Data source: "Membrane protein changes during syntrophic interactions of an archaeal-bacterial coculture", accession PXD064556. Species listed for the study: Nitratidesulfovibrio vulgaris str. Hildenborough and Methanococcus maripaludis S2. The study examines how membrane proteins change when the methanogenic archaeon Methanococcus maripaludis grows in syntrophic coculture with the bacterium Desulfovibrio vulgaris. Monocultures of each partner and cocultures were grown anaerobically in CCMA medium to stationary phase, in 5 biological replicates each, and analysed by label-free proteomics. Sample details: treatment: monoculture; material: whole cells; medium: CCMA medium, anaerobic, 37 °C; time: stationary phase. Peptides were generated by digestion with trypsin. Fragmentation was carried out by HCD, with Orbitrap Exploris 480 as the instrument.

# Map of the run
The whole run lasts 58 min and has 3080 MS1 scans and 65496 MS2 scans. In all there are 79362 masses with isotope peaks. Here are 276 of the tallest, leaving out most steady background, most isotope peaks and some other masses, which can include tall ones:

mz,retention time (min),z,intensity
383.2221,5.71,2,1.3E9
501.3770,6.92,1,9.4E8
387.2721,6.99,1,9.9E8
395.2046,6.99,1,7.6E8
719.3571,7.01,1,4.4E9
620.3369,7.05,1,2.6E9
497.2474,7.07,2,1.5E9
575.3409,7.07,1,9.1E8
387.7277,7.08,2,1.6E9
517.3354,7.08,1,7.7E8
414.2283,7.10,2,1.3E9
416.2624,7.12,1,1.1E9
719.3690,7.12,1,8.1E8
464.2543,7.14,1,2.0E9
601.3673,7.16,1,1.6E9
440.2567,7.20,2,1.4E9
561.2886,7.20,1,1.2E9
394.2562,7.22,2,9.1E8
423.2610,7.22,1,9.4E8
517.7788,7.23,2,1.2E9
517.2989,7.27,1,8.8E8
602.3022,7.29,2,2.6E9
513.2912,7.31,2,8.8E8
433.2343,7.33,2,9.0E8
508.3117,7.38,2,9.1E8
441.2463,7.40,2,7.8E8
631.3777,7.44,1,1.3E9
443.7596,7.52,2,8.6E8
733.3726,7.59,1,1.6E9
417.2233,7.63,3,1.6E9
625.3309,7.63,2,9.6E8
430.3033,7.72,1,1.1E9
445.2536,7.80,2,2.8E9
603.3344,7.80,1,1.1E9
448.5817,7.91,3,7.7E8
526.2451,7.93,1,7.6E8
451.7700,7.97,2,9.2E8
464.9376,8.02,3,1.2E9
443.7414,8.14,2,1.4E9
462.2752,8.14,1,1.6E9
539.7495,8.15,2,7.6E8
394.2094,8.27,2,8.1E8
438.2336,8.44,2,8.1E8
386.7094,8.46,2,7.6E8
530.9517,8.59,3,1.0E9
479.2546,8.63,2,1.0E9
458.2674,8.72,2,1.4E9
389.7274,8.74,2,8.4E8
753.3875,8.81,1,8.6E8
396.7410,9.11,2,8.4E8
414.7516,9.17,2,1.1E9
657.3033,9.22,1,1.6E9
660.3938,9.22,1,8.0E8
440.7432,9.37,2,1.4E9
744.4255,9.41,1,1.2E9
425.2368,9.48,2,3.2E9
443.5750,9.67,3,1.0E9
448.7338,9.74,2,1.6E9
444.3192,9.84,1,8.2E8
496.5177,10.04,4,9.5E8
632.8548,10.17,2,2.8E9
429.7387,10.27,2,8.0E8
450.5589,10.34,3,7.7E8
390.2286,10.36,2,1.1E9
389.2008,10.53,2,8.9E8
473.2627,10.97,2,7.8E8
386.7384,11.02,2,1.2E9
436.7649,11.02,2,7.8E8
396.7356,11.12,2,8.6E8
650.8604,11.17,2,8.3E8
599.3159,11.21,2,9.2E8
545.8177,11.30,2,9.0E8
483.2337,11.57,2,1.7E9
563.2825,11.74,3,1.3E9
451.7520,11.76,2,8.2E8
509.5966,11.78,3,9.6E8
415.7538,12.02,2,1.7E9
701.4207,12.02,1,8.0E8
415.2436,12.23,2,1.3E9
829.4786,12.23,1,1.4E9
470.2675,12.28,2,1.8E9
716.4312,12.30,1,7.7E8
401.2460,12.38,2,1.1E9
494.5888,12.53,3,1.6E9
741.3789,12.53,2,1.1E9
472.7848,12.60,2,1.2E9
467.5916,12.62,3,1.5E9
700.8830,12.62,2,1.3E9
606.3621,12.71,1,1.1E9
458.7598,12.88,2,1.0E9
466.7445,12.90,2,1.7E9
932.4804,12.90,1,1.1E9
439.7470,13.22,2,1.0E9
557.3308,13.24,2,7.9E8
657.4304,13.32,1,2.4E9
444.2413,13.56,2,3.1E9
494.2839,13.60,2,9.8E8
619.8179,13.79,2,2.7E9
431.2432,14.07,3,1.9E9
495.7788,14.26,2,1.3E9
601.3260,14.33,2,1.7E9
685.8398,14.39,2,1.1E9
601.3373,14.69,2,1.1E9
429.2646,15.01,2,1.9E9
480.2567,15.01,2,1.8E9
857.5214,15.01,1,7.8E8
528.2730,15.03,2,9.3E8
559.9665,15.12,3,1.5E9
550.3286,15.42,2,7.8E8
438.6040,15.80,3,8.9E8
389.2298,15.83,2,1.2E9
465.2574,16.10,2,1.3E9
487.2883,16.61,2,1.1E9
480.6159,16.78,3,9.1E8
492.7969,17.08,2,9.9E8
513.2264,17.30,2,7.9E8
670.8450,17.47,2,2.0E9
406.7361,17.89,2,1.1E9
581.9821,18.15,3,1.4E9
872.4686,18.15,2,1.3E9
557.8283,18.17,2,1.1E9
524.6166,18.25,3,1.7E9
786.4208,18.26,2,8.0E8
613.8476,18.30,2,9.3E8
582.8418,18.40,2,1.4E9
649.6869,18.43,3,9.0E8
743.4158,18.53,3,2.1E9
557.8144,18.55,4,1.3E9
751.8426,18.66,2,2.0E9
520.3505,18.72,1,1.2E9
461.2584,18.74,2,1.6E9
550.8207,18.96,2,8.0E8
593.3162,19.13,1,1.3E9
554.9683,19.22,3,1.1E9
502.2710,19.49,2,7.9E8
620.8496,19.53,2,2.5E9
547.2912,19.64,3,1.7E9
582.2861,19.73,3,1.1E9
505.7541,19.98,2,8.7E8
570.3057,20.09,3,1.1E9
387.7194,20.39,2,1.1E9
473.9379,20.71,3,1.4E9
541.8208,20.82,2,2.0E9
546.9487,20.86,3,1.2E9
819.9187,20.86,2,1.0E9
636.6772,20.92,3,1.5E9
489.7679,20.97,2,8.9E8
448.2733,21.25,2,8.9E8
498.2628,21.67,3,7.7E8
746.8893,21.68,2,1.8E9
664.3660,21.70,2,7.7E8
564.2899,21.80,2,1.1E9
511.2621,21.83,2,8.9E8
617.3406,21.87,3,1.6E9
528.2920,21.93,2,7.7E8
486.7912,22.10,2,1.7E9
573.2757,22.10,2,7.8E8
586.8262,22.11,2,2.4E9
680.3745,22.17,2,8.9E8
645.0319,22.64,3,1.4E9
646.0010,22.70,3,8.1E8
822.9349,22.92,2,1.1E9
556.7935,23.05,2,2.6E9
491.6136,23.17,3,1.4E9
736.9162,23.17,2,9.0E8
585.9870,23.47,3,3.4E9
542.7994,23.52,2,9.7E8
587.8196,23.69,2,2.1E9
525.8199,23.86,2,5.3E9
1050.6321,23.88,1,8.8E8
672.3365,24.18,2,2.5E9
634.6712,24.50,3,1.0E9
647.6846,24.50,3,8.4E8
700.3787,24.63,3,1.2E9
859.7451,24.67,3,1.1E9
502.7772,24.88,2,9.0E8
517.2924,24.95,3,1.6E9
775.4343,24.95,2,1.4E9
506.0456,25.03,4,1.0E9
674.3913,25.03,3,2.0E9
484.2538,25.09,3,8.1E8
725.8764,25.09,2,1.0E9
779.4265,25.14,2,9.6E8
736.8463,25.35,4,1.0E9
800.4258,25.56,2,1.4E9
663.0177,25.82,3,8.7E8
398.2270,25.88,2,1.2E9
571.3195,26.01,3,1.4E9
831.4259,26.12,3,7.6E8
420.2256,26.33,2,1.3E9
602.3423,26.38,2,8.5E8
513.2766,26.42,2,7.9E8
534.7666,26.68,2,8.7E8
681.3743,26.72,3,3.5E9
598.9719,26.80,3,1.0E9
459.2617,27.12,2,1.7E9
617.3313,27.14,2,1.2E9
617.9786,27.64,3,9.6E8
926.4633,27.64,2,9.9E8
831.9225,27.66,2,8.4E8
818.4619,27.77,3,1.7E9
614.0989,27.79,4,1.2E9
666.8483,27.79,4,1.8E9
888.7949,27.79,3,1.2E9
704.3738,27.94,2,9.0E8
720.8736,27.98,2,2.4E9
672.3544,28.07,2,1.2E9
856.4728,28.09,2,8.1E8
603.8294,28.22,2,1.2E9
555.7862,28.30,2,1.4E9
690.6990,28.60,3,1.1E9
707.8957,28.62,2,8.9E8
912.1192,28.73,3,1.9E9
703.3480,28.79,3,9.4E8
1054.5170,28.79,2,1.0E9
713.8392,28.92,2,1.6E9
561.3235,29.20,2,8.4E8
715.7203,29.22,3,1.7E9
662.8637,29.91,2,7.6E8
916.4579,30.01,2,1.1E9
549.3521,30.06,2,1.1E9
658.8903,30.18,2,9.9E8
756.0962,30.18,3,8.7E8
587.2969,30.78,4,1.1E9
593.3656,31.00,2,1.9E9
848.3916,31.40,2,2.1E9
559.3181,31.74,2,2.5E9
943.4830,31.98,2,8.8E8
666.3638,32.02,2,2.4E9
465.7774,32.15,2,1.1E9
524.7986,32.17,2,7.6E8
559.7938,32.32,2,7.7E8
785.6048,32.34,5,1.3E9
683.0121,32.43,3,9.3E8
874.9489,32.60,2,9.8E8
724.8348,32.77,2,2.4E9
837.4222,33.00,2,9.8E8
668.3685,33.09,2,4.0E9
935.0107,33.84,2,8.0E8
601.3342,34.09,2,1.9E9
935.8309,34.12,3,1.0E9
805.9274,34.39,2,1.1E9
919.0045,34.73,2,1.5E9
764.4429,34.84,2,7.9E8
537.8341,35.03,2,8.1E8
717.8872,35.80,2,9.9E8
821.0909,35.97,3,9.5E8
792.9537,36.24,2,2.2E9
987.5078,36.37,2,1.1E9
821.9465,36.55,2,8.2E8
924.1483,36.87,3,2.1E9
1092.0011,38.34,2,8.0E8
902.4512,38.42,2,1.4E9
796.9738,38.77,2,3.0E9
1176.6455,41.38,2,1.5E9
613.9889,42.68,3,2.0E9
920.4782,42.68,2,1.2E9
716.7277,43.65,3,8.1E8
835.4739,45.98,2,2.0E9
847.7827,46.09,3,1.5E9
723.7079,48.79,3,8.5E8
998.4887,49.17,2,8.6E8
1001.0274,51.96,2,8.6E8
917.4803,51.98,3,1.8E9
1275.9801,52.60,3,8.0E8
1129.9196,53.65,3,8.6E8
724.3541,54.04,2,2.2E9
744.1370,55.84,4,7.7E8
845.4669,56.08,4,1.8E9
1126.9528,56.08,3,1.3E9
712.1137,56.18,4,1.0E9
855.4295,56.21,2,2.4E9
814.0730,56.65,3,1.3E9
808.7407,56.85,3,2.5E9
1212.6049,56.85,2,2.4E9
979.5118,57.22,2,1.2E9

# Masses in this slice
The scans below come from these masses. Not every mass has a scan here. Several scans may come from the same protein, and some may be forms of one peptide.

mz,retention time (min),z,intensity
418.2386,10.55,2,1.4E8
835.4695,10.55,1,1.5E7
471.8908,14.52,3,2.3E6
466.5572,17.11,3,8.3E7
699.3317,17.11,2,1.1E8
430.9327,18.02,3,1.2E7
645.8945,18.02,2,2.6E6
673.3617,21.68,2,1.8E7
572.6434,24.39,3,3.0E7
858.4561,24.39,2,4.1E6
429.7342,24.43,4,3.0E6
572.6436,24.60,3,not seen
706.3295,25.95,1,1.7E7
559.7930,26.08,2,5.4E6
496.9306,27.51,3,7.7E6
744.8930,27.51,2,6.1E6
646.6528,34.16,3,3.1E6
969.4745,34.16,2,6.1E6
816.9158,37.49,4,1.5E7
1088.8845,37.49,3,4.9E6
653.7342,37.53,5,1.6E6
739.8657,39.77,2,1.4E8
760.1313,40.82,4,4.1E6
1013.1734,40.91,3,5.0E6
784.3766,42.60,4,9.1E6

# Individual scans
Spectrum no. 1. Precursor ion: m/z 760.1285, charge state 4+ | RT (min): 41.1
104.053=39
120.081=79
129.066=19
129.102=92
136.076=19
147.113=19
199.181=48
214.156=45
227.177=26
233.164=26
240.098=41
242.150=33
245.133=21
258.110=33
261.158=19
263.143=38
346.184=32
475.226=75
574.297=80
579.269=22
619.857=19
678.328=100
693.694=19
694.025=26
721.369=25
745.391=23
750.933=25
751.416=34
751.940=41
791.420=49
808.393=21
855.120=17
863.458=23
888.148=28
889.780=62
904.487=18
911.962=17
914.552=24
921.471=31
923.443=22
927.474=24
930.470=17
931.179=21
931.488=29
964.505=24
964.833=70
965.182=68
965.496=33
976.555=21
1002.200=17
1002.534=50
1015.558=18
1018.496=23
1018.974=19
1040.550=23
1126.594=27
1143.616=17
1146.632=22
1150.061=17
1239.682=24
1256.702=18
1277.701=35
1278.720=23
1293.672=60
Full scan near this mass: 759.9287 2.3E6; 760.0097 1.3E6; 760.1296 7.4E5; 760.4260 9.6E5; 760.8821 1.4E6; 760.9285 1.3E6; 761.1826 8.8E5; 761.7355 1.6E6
Putative peptide: EQLPEEVFKDVRFEIPSADSFVEGNR
Probability correct: 0.90
Source protein: Translation initiation factor 2 subunit beta (eif2b, Q6M0H3)
Peak labels: imm. F 120.081, b2-H2O 240.098, b2 258.110, y3 346.184, y4 475.226, y5 574.297, b5-H2O 579.269, y6 721.369, y7 808.393, y23^3 889.780, y16^2 911.962, b15-H2O^2 921.471, y24^3 927.474, b15^2 930.470, b20-H2O^2 1150.061

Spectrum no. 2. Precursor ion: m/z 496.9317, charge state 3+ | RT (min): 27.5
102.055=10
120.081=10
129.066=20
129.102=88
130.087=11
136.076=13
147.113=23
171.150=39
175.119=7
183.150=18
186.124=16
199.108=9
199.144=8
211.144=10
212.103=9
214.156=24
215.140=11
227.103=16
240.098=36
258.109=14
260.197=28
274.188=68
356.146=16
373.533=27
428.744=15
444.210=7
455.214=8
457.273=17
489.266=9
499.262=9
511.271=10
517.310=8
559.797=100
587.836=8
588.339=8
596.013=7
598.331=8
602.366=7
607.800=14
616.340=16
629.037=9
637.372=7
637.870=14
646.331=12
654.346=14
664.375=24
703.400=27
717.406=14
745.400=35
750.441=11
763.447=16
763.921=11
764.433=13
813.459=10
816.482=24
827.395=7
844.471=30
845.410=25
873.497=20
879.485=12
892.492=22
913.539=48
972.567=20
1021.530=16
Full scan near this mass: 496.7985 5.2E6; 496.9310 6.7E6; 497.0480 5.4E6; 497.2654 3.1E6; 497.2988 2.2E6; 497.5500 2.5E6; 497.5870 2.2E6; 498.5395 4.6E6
Putative peptide: EQLPEEVFKDVR
Probability correct: 0.99
Source protein: Translation initiation factor 2 subunit beta (eif2b, Q6M0H3)
Peak labels: a1 102.055, imm. F 120.081, y1 175.119, b2-H2O 240.098, b2 258.109, y2 274.188, internal PEE 356.146, y9^3 373.533, internal PEEV 455.214, y8^2 511.271, y4 517.310, y9^2 559.797, y10^2 616.340, y5 664.375, y6 763.447, y7 892.492, y8 1021.530
Probable co-eluting peptide: VVNRVEFVKPITLNDIK/4 at m/z 496.80, with y1 147.113, b2 199.144, y2 260.197, y4 489.266, y6 703.400, y7 816.482, b7 844.471, y8 913.539

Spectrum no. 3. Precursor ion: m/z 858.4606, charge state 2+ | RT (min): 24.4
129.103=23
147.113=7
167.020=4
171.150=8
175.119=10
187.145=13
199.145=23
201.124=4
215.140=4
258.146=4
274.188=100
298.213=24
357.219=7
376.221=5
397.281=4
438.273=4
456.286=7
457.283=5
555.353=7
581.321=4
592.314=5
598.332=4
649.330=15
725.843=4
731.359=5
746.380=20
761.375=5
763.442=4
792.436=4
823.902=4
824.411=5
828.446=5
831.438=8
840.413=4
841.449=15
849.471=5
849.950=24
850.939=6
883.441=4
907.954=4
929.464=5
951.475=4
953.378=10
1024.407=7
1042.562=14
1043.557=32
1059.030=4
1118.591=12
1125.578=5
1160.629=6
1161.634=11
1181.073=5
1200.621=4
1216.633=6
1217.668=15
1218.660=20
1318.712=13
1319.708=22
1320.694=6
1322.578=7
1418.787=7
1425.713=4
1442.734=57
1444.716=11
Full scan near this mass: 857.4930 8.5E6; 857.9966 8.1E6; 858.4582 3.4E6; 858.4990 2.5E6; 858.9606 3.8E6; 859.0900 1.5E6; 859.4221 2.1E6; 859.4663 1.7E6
Against scan 2, the neutral mass is about 227.13 Da heavier. The peaks in common include that scan's y1, y2 and y6.
Putative peptide: AREQLPEEVFKDVR
Probability correct: 0.90
Source protein: Translation initiation factor 2 subunit beta (eif2b, Q6M0H3)
Peak labels: y1 175.119, y2 274.188, b5 598.332, y6 763.442, prec-NH3^2 849.950, y9 1118.591, b12-NH3 1425.713, b12 1442.734

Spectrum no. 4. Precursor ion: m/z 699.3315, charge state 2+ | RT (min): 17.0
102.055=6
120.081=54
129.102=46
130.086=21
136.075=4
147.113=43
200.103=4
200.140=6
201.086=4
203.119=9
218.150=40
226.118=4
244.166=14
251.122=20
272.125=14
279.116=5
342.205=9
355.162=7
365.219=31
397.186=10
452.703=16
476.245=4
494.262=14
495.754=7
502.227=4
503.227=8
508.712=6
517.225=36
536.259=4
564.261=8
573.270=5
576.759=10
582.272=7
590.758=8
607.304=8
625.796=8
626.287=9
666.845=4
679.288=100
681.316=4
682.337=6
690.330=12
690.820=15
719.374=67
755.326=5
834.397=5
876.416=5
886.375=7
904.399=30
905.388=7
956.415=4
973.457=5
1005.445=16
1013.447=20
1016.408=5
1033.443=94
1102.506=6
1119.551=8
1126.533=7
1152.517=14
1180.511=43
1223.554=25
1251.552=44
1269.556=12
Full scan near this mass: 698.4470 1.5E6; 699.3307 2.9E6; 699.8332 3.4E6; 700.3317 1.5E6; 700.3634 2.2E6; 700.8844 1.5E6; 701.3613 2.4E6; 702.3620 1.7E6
Putative peptide: FMERDPQEFAK
Probability correct: 0.99
Source protein: Translation initiation factor 2 subunit beta (eif2b, Q6M0H3)
Peak labels: imm. E 102.055, imm. F 120.081, y1-H2O 129.102, y1-NH3 130.086, y1 147.113, y2-H2O 200.140, y2 218.150, internal PQ 226.118, a2 251.122, b2 279.116, internal PQE 355.162, y3 365.219, b7^2 452.703, y4 494.262, y8^2 495.754, internal PQEF 502.227, b8-NH3^2 508.712, b8^2 517.225, b4 564.261, internal PQEFA 573.270, b9^2 590.758, y10^2 625.796, b5 679.288, prec-H2O^2 690.330, prec-NH3^2 690.820, y6 719.374, y7 834.397, b7 904.399, a8 1005.445, b8-NH3 1016.408, b8 1033.443, y9 1119.551, a9 1152.517, b9 1180.511, a10 1223.554, b10 1251.552

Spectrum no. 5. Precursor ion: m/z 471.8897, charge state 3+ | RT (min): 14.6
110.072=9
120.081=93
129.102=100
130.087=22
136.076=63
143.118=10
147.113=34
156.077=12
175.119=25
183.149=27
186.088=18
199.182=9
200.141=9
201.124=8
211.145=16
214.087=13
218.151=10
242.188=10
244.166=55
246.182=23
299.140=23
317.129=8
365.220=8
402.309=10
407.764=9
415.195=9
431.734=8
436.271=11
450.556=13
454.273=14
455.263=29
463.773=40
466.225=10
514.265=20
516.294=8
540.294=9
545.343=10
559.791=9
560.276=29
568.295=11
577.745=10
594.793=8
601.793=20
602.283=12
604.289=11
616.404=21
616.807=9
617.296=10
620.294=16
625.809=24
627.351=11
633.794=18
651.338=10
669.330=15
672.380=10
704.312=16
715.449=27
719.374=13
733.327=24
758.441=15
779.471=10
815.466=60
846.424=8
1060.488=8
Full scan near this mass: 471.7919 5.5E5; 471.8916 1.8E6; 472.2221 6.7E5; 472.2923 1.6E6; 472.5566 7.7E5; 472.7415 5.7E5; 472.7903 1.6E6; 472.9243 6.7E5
Relative to scan 4, this peptide measures about 16.00 Da heavier. Shared peaks include scan 4's y1, y2, y3 and y6. Shifted by that mass, divided by the ion's charge: that scan's y10^2 to 633.794.
Putative peptide: FM(+15.99)ERDPQEFAK
Probability correct: 0.99
Source protein: Translation initiation factor 2 subunit beta (eif2b, Q6M0H3)
Peak labels: imm. F 120.081, y1-H2O 129.102, y1-NH3 130.087, y1 147.113, y2-H2O 200.141, y2-NH3 201.124, y2 218.151, y3 365.220, prec-CH4SO^3 450.556, y9^2 560.276, y10-CH4SO^2 601.793, y10^2 633.794, y6 719.374

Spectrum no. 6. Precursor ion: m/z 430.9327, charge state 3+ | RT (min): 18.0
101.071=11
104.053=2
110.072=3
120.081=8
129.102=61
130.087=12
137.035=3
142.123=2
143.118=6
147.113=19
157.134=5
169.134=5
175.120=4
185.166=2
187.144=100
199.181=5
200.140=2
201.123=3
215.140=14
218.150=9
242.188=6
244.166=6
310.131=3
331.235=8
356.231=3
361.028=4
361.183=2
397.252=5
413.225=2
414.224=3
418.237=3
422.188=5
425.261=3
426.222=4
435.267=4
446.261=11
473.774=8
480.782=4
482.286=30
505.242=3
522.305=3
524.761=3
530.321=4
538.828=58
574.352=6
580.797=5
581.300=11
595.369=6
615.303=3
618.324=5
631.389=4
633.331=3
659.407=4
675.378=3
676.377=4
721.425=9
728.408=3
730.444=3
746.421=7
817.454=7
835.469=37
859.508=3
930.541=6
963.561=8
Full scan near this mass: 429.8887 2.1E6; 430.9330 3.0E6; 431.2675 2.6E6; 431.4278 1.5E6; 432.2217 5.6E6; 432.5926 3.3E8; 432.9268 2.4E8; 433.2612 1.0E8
Putative peptide: TIIKNFKDIAK
Probability correct: 0.99
Source protein: Translation initiation factor 2 subunit beta (eif2b, Q6M0H3)
Peak labels: imm. F 120.081, y1-H2O 129.102, y1-NH3 130.087, y1 147.113, a2 187.144, y2-H2O 200.140, y2-NH3 201.123, b2 215.140, y2 218.150, internal IK 242.188, y3 331.235, internal IKN 356.231, y10^3 397.252, y7^2 418.237, y4 446.261, y8-NH3^2 473.774, b8^2 480.782, y8^2 482.286, internal NFKD 505.242, y9^2 538.828, y5 574.352, y10^2 595.369, y6 721.425, y7-H2O 817.454, y7 835.469, y8 963.561

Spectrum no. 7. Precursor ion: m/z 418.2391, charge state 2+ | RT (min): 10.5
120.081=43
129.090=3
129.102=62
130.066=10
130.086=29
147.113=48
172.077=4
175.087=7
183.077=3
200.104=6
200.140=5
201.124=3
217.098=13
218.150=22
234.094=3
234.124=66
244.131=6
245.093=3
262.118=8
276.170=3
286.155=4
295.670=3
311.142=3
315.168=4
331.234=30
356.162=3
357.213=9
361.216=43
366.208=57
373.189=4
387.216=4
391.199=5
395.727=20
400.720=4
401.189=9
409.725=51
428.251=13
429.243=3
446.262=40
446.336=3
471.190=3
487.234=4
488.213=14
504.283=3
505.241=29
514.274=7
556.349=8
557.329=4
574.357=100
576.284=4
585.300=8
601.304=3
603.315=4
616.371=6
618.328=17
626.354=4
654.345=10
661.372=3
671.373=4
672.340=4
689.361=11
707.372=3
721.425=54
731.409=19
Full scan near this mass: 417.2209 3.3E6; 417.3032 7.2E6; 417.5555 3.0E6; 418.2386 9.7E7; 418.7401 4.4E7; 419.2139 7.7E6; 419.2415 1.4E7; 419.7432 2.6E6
Against scan 6, this peptide measures about 455.31 Da lighter. Recurring here: that scan's y1, y2, y3, y4, y5 and y6.
Putative peptide: NFKDIAK
Probability correct: 0.99
Source protein: Translation initiation factor 2 subunit beta (eif2b, Q6M0H3)
Peak labels: imm. F 120.081, y1-H2O 129.102, y1-NH3 130.086, y1 147.113, y2-H2O 200.140, y2-NH3 201.124, y2 218.150, a2 234.124, internal KD 244.131, b2-NH3 245.093, b2 262.118, internal FK 276.170, y3 331.234, internal KDI 357.213, y6^2 361.216, b3-NH3 373.189, internal FKD 391.199, prec-NH3^2 409.725, y4-H2O 428.251, y4 446.262, b4-H2O 487.234, b4-NH3 488.213, internal FKDI 504.283, b4 505.241, y5-H2O 556.349, y5-NH3 557.329, y5 574.357, b5-NH3 601.304, b5 618.328, a6 661.372, b6-NH3 672.340, b6 689.361, y6 721.425

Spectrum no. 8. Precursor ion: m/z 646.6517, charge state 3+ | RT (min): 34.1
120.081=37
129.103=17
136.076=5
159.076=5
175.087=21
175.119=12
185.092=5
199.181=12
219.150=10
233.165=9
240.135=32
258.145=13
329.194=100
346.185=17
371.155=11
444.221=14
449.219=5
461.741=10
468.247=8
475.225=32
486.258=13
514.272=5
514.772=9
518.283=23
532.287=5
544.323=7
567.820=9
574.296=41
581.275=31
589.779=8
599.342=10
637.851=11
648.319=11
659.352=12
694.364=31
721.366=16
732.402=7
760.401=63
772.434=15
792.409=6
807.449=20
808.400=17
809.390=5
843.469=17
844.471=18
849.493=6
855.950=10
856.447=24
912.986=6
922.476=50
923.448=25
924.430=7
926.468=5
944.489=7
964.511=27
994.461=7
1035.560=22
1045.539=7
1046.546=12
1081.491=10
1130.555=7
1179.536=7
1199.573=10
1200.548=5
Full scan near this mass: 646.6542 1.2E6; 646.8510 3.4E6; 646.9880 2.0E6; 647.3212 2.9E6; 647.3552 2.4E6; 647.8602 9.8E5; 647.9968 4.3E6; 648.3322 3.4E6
Compared with scan 1, this peptide measures about 1099.55 Da lighter. Recurring here: scan 1's y3, y4, y5, y6 and y7.
Putative peptide: DVRFEIPSADSFVEGNR
Probability correct: 0.99
Source protein: Translation initiation factor 2 subunit beta (eif2b, Q6M0H3)
Peak labels: imm. F 120.081, y1 175.119, y3 346.185, internal PSAD 371.155, y4 475.225, internal VRFE 532.287, y5 574.296, y11^2 589.779, y6 721.366, a6 732.402, b6 760.401, y7 808.400, b8-H2O 926.468, b8 944.489, y9 994.461, y10 1081.491, b10 1130.555, b11-H2O 1199.573, b11-NH3 1200.548

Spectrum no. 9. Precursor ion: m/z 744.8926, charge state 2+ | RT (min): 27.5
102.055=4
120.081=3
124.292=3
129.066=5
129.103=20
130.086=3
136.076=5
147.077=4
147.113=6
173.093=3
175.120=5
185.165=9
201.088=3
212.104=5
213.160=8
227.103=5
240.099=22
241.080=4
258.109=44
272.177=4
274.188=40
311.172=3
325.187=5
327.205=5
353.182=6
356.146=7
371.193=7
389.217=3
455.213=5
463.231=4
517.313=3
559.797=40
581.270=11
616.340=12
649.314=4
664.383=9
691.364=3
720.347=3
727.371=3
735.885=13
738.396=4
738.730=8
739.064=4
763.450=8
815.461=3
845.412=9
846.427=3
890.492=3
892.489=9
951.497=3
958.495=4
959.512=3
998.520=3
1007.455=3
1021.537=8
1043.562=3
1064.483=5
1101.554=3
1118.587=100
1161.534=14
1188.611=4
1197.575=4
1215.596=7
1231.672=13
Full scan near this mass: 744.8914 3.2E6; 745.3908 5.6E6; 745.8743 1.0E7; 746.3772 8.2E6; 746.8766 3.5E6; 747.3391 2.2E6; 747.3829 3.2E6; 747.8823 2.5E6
The same neutral mass as scan 2, in a different charge state and at about the same time. The peaks in common include scan 2's y2, y4, y5, y6, y7, y8, y9^2 and y10^2.
Putative peptide: EQLPEEVFKDVR
Probability correct: 0.99
Source protein: Translation initiation factor 2 subunit beta (eif2b, Q6M0H3)
Peak labels: a1 102.055, imm. F 120.081, y1 175.120, internal PE 227.103, b2-H2O 240.099, b2-NH3 241.080, b2 258.109, y2 274.188, b3-H2O 353.182, internal PEE 356.146, b3 371.193, y3 389.217, internal PEEV 455.213, y4 517.313, y9^2 559.797, y10^2 616.340, y5 664.383, prec-H2O^2 735.885, y6 763.450, y7 892.489, y8 1021.537, y9-NH3 1101.554, y9 1118.587, b10-H2O 1197.575, b10 1215.596, y10 1231.672

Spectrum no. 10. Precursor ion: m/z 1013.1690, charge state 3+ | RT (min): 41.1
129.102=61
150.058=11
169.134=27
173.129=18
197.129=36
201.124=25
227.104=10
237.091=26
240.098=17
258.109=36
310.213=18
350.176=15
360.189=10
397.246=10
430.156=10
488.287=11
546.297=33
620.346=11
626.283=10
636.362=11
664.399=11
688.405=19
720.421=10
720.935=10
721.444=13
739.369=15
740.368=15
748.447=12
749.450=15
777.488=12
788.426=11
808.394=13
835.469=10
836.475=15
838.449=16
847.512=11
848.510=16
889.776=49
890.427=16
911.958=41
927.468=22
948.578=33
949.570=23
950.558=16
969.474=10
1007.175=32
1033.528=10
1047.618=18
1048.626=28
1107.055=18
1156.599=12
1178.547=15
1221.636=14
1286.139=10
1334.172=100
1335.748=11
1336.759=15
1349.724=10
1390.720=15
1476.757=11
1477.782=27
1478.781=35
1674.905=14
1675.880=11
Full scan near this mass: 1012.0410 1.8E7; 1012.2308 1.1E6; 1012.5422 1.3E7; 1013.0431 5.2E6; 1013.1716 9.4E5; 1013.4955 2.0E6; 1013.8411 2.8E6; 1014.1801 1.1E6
Same neutral mass as scan 1, at another charge and at about the same time. Shared peaks include that scan's b2, y7, y16^2, y23^3 and y24^3.
Putative peptide: EQLPEEVFKDVRFEIPSADSFVEGNR
Probability correct: 0.90
Source protein: Translation initiation factor 2 subunit beta (eif2b, Q6M0H3)
Peak labels: b2-H2O 240.098, b2 258.109, y7 808.394, y23^3 889.776, y16^2 911.958, y24^3 927.468, y17^2 969.474, prec-H2O^3 1007.175, y18^2 1033.528, y19^2 1107.055, y20^2 1156.599, y11 1178.547, y23^2 1334.172, y24^2 1390.720

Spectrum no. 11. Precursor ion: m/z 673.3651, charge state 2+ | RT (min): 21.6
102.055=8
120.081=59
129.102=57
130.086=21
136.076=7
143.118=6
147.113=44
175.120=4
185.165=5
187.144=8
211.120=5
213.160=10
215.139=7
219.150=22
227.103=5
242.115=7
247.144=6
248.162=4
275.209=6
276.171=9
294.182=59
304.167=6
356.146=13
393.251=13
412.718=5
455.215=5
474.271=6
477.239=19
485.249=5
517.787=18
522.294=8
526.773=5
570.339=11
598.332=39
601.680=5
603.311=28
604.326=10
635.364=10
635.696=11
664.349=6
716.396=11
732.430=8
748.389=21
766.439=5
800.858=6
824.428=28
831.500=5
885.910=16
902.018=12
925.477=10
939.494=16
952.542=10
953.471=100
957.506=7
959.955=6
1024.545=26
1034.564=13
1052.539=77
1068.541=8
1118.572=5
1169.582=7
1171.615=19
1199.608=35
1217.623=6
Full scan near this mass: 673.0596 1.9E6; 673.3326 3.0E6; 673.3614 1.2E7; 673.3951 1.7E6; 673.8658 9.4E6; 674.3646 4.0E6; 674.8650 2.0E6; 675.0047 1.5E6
Against scan 3, this peptide measures about 370.19 Da lighter. Shared peaks include scan 3's b5. Moved by the same mass: scan 3's y6 to 393.251 (y3 here), y9 to 748.389 (y6 here).
Putative peptide: AREQLPEEVFK
Probability correct: 0.99
Source protein: Translation initiation factor 2 subunit beta (eif2b, Q6M0H3)
Peak labels: imm. E 102.055, imm. F 120.081, y1-H2O 129.102, y1-NH3 130.086, y1 147.113, b2-NH3 211.120, internal VF-CO 219.150, internal PE 227.103, internal VF 247.144, y2-H2O 276.171, y2 294.182, internal PEE 356.146, y3 393.251, b7^2 412.718, internal PEEV 455.215, b8^2 477.239, b4 485.249, y4 522.294, b9^2 526.773, a5 570.339, b5 598.332, prec-H2O^2 664.349, y6 748.389, b7 824.428, a8 925.477, b8 953.471, a9 1024.545, b9 1052.539, y9 1118.572, a10 1171.615, b10 1199.608

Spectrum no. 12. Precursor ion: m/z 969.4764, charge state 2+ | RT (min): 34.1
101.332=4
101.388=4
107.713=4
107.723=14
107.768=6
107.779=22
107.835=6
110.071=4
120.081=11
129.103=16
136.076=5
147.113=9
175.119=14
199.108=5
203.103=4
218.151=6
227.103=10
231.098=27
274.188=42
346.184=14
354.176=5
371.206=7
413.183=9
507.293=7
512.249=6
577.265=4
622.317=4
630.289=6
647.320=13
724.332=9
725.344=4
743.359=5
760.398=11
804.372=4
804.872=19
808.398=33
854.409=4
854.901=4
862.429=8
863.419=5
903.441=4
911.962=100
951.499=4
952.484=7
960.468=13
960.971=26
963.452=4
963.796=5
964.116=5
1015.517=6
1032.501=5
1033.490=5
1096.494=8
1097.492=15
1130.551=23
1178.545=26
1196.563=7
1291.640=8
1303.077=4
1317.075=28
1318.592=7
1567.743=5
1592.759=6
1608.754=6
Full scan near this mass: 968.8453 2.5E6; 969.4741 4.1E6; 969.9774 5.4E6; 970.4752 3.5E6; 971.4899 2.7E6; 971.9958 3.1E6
The same neutral mass as scan 8, in a different charge state and at about the same time. Recurring here: that scan's b6, b10, y1, y3 and y7.
Putative peptide: DVRFEIPSADSFVEGNR
Probability correct: 0.99
Source protein: Translation initiation factor 2 subunit beta (eif2b, Q6M0H3)
Peak labels: imm. F 120.081, y1 175.119, y3 346.184, b3-NH3 354.176, b3 371.206, b5-NH3 630.289, b5 647.320, b6 760.398, y7 808.398, y15^2 862.429, y16-NH3^2 903.441, y16^2 911.962, prec-H2O^2 960.468, prec-NH3^2 960.971, b9 1015.517, b10 1130.551, y11 1178.545, y12 1291.640, y14 1567.743, b14 1592.759

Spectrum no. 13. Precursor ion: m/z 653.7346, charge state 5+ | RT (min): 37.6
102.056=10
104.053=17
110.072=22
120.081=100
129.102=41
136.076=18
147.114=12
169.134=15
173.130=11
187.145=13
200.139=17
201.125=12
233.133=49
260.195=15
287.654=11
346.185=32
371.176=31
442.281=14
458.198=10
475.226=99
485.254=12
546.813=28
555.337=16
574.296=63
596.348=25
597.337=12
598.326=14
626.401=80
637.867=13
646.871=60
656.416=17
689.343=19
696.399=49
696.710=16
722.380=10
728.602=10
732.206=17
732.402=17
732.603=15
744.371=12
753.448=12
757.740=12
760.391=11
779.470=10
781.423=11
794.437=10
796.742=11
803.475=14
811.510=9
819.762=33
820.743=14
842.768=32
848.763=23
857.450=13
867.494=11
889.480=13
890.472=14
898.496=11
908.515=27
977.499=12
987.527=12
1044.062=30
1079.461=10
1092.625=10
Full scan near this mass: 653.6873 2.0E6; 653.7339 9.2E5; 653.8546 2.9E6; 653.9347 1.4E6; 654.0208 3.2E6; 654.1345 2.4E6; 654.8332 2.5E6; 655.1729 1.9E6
Against scan 1, the neutral mass is about 227.15 Da heavier. Shared peaks include that scan's y3, y4 and y5. Moved by the same mass, divided by the ion's charge: that scan's b2 to 485.254 (b4 here), b15^2 to 1044.062 (b17^2 here).
Putative peptide: AREQLPEEVFKDVRFEIPSADSFVEGNR
Probability correct: 0.90
Source protein: Translation initiation factor 2 subunit beta (eif2b, Q6M0H3)
Peak labels: imm. E 102.056, imm. F 120.081, y5^2 287.654, y3 346.185, y4-NH3 458.198, y4 475.226, b4 485.254, y5 574.296, b5 598.326, y18^3 689.343, b19^3 757.740, b20^3 781.423, b21^3 819.762, b22^3 848.763, b16^2 987.527, b17^2 1044.062

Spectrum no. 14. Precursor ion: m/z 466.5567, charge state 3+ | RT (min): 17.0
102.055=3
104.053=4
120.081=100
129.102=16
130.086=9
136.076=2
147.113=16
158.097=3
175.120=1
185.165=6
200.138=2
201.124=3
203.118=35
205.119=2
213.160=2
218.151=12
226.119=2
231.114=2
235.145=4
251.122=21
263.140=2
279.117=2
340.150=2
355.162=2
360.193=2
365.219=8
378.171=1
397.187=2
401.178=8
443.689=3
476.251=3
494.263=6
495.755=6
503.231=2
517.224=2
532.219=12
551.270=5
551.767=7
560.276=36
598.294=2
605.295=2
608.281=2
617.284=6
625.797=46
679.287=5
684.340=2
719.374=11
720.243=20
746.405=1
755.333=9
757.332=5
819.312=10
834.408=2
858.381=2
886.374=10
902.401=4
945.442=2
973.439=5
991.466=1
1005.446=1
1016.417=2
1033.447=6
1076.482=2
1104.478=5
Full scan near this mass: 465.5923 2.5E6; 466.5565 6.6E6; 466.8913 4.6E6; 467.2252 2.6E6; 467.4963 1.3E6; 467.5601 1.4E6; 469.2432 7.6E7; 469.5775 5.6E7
The same neutral mass as scan 4, in a different charge state and at about the same time. The peaks in common include scan 4's y1, y2, y3, y4, y6, y7, y8^2 and y10^2.
Putative peptide: FMERDPQEFAK
Probability correct: 0.99
Source protein: Translation initiation factor 2 subunit beta (eif2b, Q6M0H3)
Peak labels: imm. E 102.055, imm. M 104.053, imm. F 120.081, y1-H2O 129.102, y1-NH3 130.086, y1 147.113, y2-H2O 200.138, y2-NH3 201.124, y2 218.151, internal PQ 226.119, a2 251.122, b2 279.117, b5^2 340.150, internal PQE 355.162, y6^2 360.193, y3 365.219, internal ERD 401.178, y4-H2O 476.251, y4 494.263, y8^2 495.755, b8^2 517.224, internal MERD 532.219, y9-H2O^2 551.270, y9-NH3^2 551.767, y9^2 560.276, y5-NH3 605.295, y10-NH3^2 617.284, y10^2 625.797, b5 679.287, y6 719.374, y7 834.408, a8 1005.446, b8-NH3 1016.417, b8 1033.447

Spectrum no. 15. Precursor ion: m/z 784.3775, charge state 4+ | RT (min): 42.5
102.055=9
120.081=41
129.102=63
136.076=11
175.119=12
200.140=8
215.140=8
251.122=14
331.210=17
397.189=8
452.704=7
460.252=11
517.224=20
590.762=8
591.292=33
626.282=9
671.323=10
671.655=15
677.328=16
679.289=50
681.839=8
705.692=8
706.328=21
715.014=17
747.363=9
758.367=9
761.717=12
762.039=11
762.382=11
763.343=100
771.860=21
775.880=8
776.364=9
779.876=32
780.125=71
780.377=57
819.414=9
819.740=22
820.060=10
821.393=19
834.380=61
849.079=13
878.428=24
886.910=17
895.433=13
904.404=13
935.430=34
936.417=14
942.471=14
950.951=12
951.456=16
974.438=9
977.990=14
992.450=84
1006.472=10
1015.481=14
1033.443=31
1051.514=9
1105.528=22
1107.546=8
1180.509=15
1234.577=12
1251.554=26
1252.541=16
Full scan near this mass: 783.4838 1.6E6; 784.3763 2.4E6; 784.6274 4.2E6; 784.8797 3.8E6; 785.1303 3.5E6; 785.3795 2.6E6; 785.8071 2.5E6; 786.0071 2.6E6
Compared with scan 4, the neutral mass is about 1736.83 Da heavier. Recurring here: scan 4's b5, b7, b7^2, b8, b8^2, b9, b9^2 and b10.
Putative peptide: FMERDPQEFAKYVMKELGTAGDMEGVR
Probability correct: 0.99
Source protein: Translation initiation factor 2 subunit beta (eif2b, Q6M0H3)
Peak labels: imm. E 102.055, imm. F 120.081, imm. Y 136.076, y1 175.119, internal AK 200.140, a2 251.122, y3 331.210, b7^2 452.704, y4 460.252, b8^2 517.224, b9^2 590.762, y5 591.292, b10^2 626.282, b16^3 677.328, b5 679.289, y13^2 681.839, y6 706.328, b17^3 715.014, y14^2 747.363, y7 763.343, b12^2 771.860, prec-H2O^4 779.876, prec-NH3^4 780.125, prec-NH3^4 iso1 780.377, y22^3 819.414, b13^2 821.393, y8 834.380, y16^2 878.428, b14^2 886.910, b7 904.404, y9 935.430, y17^2 942.471, b15^2 950.951, b15^2 iso1 951.456, y10-H2O 974.438, y18^2 977.990, y10 992.450, b16-H2O^2 1006.472, b16^2 1015.481, b8 1033.443, y19^2 1051.514, y11 1105.528, y20-NH3^2 1107.546, b9 1180.509, y12 1234.577, b10 1251.554

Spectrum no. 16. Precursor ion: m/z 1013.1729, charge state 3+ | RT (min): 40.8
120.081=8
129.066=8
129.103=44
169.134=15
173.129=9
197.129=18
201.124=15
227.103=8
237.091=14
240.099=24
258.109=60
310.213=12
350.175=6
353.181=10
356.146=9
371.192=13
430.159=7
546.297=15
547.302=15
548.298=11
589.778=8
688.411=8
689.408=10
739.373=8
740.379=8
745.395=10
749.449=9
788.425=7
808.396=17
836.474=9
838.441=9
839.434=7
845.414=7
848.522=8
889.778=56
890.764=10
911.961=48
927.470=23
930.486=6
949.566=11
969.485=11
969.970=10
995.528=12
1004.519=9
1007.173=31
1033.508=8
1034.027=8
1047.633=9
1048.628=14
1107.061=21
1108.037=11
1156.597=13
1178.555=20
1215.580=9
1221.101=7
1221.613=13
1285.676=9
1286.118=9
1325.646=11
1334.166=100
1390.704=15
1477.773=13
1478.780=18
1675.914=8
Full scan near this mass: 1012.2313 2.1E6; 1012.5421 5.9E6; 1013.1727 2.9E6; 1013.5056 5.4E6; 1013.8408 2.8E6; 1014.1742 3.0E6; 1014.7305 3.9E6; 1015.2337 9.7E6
The same precursor as scan 10 and at about the same time. Recurring here: that scan's y17^2, y18^2, y19^2, y20^2, y23^2, y23^3, y24^2 and y24^3.
Putative peptide: EQLPEEVFKDVRFEIPSADSFVEGNR
Probability correct: 0.90
Source protein: Translation initiation factor 2 subunit beta (eif2b, Q6M0H3)
Peak labels: imm. F 120.081, internal PE 227.103, b2-H2O 240.099, b2 258.109, b3-H2O 353.181, internal PEE 356.146, b3 371.192, y11^2 589.778, y7 808.396, y23^3 889.778, y16^2 911.961, y24^3 927.470, b15^2 930.486, y17^2 969.485, prec-H2O^3 1007.173, y18^2 1033.508, y19^2 1107.061, y20^2 1156.597, y11 1178.555, b10 1215.580, y21^2 1221.101, y21^2 iso1 1221.613, y23-NH3^2 1325.646, y23^2 1334.166, y24^2 1390.704

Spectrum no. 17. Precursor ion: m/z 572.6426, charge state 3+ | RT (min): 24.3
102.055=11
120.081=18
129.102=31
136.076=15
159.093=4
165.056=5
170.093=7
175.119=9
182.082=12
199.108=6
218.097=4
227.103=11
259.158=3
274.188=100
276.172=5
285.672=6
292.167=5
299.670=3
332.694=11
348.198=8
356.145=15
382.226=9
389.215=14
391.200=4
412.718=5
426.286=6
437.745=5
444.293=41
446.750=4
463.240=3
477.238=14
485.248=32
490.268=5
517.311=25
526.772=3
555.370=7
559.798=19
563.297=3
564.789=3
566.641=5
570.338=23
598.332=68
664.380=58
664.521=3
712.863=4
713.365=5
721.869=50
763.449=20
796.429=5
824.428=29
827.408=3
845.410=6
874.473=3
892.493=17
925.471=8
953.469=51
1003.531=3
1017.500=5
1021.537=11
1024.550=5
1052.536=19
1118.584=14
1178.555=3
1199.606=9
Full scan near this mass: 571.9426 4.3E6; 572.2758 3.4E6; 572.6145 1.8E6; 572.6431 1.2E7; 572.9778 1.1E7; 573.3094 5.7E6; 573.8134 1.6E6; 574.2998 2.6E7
The same neutral mass as scan 3, at another charge and at about the same time. Recurring here: that scan's b5, y1, y2, y6 and y9.
Putative peptide: AREQLPEEVFKDVR
Probability correct: 0.99
Source protein: Translation initiation factor 2 subunit beta (eif2b, Q6M0H3)
Peak labels: imm. E 102.055, imm. F 120.081, b3-H2O^2 170.093, y1 175.119, internal PE-CO 199.108, internal PE 227.103, y4^2 259.158, y2 274.188, internal FK 276.172, b5^2 299.670, y5^2 332.694, b6^2 348.198, internal PEE 356.145, y6^2 382.226, y3 389.215, internal FKD 391.200, b7^2 412.718, y7-H2O^2 437.745, y7^2 446.750, b8^2 477.238, b4 485.248, internal VFKD 490.268, y4 517.311, b9^2 526.772, y9^2 559.798, prec-H2O^3 566.641, a5 570.338, b5 598.332, y5 664.380, b12-H2O^2 712.863, b12-H2O^2 iso1 713.365, b12^2 721.869, y6 763.449, a7 796.429, b7 824.428, y7-H2O 874.473, y7 892.493, a8 925.471, b8 953.469, y8-H2O 1003.531, y8 1021.537, a9 1024.550, b9 1052.536, y9 1118.584, b10 1199.606

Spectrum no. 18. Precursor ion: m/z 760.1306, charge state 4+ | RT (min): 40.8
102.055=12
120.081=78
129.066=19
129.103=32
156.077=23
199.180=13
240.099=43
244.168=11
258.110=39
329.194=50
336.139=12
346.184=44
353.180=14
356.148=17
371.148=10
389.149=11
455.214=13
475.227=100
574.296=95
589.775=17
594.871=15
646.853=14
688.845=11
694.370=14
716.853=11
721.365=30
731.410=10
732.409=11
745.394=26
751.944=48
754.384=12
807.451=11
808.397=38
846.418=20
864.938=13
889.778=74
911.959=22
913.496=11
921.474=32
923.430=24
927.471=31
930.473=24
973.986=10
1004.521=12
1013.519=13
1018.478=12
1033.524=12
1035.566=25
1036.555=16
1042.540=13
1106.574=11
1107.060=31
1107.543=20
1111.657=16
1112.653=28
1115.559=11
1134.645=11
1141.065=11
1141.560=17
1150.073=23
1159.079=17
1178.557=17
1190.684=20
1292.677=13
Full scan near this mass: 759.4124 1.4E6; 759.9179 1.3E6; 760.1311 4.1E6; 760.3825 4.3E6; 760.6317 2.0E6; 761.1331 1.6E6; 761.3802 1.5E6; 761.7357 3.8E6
The same neutral mass as scan 16, in a different charge state and at about the same time. Recurring here: scan 16's y7, y11, y11^2, y16^2, y18^2, y19^2, y23^3 and y24^3.
Putative peptide: EQLPEEVFKDVRFEIPSADSFVEGNR
Probability correct: 0.90
Source protein: Translation initiation factor 2 subunit beta (eif2b, Q6M0H3)
Peak labels: a1 102.055, imm. F 120.081, b2-H2O 240.099, b2 258.110, y3 346.184, b3-H2O 353.180, internal PEE 356.148, internal PEEV 455.214, y4 475.227, y5 574.296, y11^2 589.775, y6 721.365, y7 808.397, b14-H2O^2 864.938, y23^3 889.778, y16^2 911.959, b15-H2O^2 921.474, y8 923.430, y24^3 927.471, b15^2 930.473, b17-H2O^2 1013.519, y18^2 1033.524, y19^2 1107.060, b19^2 1115.559, b20-H2O^2 1150.073, b20^2 1159.079, y11 1178.557

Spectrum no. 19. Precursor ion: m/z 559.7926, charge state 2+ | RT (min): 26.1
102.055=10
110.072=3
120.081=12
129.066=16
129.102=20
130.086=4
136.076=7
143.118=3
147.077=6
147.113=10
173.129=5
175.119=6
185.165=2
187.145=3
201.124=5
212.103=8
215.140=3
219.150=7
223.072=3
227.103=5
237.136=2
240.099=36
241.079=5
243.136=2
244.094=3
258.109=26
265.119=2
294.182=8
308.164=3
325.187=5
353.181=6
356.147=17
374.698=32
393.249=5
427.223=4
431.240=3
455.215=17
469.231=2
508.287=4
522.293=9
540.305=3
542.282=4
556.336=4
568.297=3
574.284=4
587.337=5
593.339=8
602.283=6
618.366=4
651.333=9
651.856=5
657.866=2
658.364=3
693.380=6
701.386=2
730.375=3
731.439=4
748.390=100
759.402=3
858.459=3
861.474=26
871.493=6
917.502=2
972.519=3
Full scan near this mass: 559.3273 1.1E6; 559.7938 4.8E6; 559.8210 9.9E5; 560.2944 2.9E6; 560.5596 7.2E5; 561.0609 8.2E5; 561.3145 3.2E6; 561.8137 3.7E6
Against scan 11, this peptide measures about 227.14 Da lighter. Recurring here: that scan's y1, y2, y3, y4 and y6. Moved by the same mass: that scan's b4 to 258.109 (b2 here).
Putative peptide: EQLPEEVFK
Probability correct: 0.99
Source protein: Translation initiation factor 2 subunit beta (eif2b, Q6M0H3)
Peak labels: a1 102.055, imm. F 120.081, y1-H2O 129.102, y1-NH3 130.086, y1 147.113, internal PE 227.103, b2-H2O 240.099, b2 258.109, y2 294.182, b3-H2O 353.181, internal PEE 356.147, y6^2 374.698, y3 393.249, y7^2 431.240, internal PEEV 455.215, internal LPEE 469.231, y4 522.293, internal PEEVF 602.283, y5 651.333, y6-H2O 730.375, y6 748.390, y7 861.474

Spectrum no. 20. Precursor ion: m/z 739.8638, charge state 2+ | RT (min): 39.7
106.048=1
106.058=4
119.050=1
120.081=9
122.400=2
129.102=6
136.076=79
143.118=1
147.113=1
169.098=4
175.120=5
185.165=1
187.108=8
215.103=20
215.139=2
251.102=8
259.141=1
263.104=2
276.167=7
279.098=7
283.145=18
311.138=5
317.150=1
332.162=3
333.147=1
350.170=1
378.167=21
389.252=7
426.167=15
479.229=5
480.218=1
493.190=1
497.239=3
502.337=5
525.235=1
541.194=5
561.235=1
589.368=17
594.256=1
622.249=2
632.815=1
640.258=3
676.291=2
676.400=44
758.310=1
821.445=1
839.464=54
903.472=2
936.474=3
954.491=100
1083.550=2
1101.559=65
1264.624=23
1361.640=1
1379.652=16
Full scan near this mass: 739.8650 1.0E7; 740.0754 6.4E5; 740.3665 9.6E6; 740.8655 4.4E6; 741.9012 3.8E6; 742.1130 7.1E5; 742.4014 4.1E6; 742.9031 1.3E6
Putative peptide: VDYFDYSSLLTR
Probability correct: 0.99
Source protein: Translation initiation factor 2 subunit beta (eif2b, Q6M0H3)
Peak labels: imm. F 120.081, imm. Y 136.076, y1 175.120, a2 187.108, b2 215.103, internal LT 215.139, internal YS 251.102, y2-NH3 259.141, internal FD 263.104, y2 276.167, internal DY 279.098, internal YF-CO 283.145, internal YF 311.138, a3 350.170, b3 378.167, y3 389.252, internal DYF 426.167, a4 497.239, y4 502.337, b4 525.235, internal DYFD 541.194, y5 589.368, b5-H2O 622.249, y10^2 632.815, b5 640.258, y6 676.400, y7 839.464, y8-H2O 936.474, y8 954.491, y9-H2O 1083.550, y9 1101.559, y10 1264.624, y11-H2O 1361.640, y11 1379.652

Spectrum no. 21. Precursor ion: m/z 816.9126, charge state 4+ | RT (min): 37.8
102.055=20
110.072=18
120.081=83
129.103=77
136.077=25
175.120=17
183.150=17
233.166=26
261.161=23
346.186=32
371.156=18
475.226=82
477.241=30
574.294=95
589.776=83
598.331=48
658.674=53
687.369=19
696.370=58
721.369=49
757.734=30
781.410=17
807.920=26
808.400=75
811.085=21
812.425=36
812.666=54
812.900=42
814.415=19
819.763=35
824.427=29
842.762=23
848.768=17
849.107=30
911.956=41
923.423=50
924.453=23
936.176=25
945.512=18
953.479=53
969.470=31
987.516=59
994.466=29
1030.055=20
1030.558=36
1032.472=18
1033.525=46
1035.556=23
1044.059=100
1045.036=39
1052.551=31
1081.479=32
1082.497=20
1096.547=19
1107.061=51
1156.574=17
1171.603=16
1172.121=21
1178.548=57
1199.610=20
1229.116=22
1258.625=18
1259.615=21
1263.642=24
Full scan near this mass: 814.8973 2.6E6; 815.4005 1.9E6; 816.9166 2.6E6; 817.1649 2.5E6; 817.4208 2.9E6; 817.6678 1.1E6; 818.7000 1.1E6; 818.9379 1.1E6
The same neutral mass as scan 13, at another charge and at about the same time. Shared peaks include scan 13's b17^2, b19^3, b20^3, b21^3, b22^3, y3, y4 and y5.
Putative peptide: AREQLPEEVFKDVRFEIPSADSFVEGNR
Probability correct: 0.99
Source protein: Translation initiation factor 2 subunit beta (eif2b, Q6M0H3)
Peak labels: imm. E 102.055, imm. F 120.081, y1 175.120, y3 346.186, internal PSAD 371.156, y4 475.226, b8^2 477.241, y5 574.294, y11^2 589.776, b5 598.331, b16^3 658.674, b17^3 696.370, y6 721.369, b19^3 757.734, b20^3 781.410, y7 808.400, prec-H2O^4 812.425, prec-NH3^4 812.666, y21^3 814.415, b21^3 819.763, b7 824.427, b22^3 848.768, b22^3 iso1 849.107, y16^2 911.956, y8 923.423, b8 953.479, y17^2 969.470, b16^2 987.516, y9 994.466, y18^2 1033.525, b17-NH3^2 1035.556, b17^2 1044.059, b9 1052.551, y10 1081.479, y19^2 1107.061, y20^2 1156.574, b20^2 1171.603, y11 1178.548, b10 1199.610, b21^2 1229.116, b22-H2O^2 1263.642

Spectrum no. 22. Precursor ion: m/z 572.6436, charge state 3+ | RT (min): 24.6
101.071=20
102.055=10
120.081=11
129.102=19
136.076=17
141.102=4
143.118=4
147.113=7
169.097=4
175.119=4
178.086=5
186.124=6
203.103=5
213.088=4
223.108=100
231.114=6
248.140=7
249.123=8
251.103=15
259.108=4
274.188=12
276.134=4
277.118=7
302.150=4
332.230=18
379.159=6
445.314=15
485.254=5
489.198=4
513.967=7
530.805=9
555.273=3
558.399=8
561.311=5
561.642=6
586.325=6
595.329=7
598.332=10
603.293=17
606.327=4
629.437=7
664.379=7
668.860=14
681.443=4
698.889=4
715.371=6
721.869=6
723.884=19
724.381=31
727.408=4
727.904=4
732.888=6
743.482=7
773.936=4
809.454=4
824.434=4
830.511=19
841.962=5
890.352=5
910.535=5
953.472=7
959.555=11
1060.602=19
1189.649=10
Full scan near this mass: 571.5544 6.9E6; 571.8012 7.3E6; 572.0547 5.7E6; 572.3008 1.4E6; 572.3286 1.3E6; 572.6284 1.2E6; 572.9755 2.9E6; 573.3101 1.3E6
Same neutral mass as scan 3, at another charge and at about the same time. Recurring here: that scan's b5, y1 and y2.
Putative peptide: AREQLPEEVFKDVR
Probability correct: 0.90
Source protein: Translation initiation factor 2 subunit beta (eif2b, Q6M0H3)
Peak labels: imm. Q 101.071, imm. E 102.055, imm. F 120.081, y1 175.119, y2 274.188, b5 598.332, y5 664.379, b12^2 721.869, b7 824.434, b8 953.472
Probable co-eluting peptide: SYQFETESNALIGKK/3 at m/z 572.29, with y1 147.113, b2 251.103, y3 332.230, y4 445.314, y5 558.399, y6 629.437, y7 743.482, y8 830.511, y9 959.555, y10 1060.602, y11 1189.649

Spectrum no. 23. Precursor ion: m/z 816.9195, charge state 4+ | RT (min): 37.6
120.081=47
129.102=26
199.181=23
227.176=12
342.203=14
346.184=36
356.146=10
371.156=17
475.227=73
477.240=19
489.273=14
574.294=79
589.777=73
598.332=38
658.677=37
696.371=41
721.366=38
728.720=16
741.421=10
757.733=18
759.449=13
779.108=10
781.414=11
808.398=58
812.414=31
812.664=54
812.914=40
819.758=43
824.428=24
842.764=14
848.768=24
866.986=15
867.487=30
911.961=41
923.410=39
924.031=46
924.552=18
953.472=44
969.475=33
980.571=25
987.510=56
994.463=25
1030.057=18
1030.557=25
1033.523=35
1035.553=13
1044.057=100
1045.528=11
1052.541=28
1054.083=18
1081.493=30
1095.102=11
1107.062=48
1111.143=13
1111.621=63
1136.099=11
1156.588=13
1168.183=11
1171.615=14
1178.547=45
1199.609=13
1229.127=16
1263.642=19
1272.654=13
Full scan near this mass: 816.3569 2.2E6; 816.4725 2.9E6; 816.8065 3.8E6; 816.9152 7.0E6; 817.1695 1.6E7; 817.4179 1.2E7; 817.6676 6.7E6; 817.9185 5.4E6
The same neutral mass as scan 13, in a different charge state and at about the same time. The peaks in common include scan 13's b17^2, b19^3, b20^3, b21^3, b22^3, y3, y4 and y5.
Putative peptide: AREQLPEEVFKDVRFEIPSADSFVEGNR
Probability correct: 0.99
Source protein: Translation initiation factor 2 subunit beta (eif2b, Q6M0H3)
Peak labels: imm. F 120.081, y3 346.184, internal PEE 356.146, internal PSAD 371.156, y4 475.227, b8^2 477.240, y5 574.294, y11^2 589.777, b5 598.332, b16^3 658.677, b17^3 696.371, y6 721.366, b18^3 728.720, b19^3 757.733, b20^3 781.414, y7 808.398, prec-H2O^4 812.414, prec-NH3^4 812.664, prec-NH3^4 iso1 812.914, b21^3 819.758, b7 824.428, b22^3 848.768, y16^2 911.961, b8 953.472, y17^2 969.475, b16^2 987.510, y9 994.463, y18^2 1033.523, b17^2 1044.057, b9 1052.541, y10 1081.493, y19^2 1107.062, b19^2 1136.099, y20^2 1156.588, b20^2 1171.615, y11 1178.547, b10 1199.609, b21^2 1229.127, b22-H2O^2 1263.642, b22^2 1272.654

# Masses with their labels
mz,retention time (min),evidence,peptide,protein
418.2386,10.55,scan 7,NFKDIAK,eif2b
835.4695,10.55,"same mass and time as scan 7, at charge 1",NFKDIAK,eif2b
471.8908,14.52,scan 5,FM(+15.99)ERDPQEFAK,eif2b
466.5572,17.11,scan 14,FMERDPQEFAK,eif2b
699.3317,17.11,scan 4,FMERDPQEFAK,eif2b
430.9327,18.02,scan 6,TIIKNFKDIAK,eif2b
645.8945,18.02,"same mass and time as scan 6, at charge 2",TIIKNFKDIAK,eif2b
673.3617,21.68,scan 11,AREQLPEEVFK,eif2b
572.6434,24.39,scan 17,AREQLPEEVFKDVR,eif2b
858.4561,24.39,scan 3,AREQLPEEVFKDVR,eif2b
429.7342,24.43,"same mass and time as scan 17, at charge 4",AREQLPEEVFKDVR,eif2b
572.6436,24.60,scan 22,AREQLPEEVFKDVR,eif2b
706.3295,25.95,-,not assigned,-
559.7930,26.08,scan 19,EQLPEEVFK,eif2b
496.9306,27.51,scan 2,EQLPEEVFKDVR,eif2b
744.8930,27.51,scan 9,EQLPEEVFKDVR,eif2b
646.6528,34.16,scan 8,DVRFEIPSADSFVEGNR,eif2b
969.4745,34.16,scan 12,DVRFEIPSADSFVEGNR,eif2b
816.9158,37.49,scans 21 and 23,AREQLPEEVFKDVRFEIPSADSFVEGNR,eif2b
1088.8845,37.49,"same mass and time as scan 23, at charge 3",AREQLPEEVFKDVRFEIPSADSFVEGNR,eif2b
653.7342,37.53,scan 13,AREQLPEEVFKDVRFEIPSADSFVEGNR,eif2b
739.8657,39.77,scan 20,VDYFDYSSLLTR,eif2b
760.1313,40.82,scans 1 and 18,EQLPEEVFKDVRFEIPSADSFVEGNR,eif2b
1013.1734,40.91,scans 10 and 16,EQLPEEVFKDVRFEIPSADSFVEGNR,eif2b
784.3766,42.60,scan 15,FMERDPQEFAKYVMKELGTAGDMEGVR,eif2b

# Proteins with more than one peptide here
- Scans 1, 2, 3, 4, 5, 6, 7, 8, 9, 10, 11, 12, 13, 14, 15, 16, 17, 18, 19, 20, 21, 22 and 23: 12 peptides of Translation initiation factor 2 subunit beta (eif2b, Q6M0H3). These scans cover residues 2-79 of its 138 residues.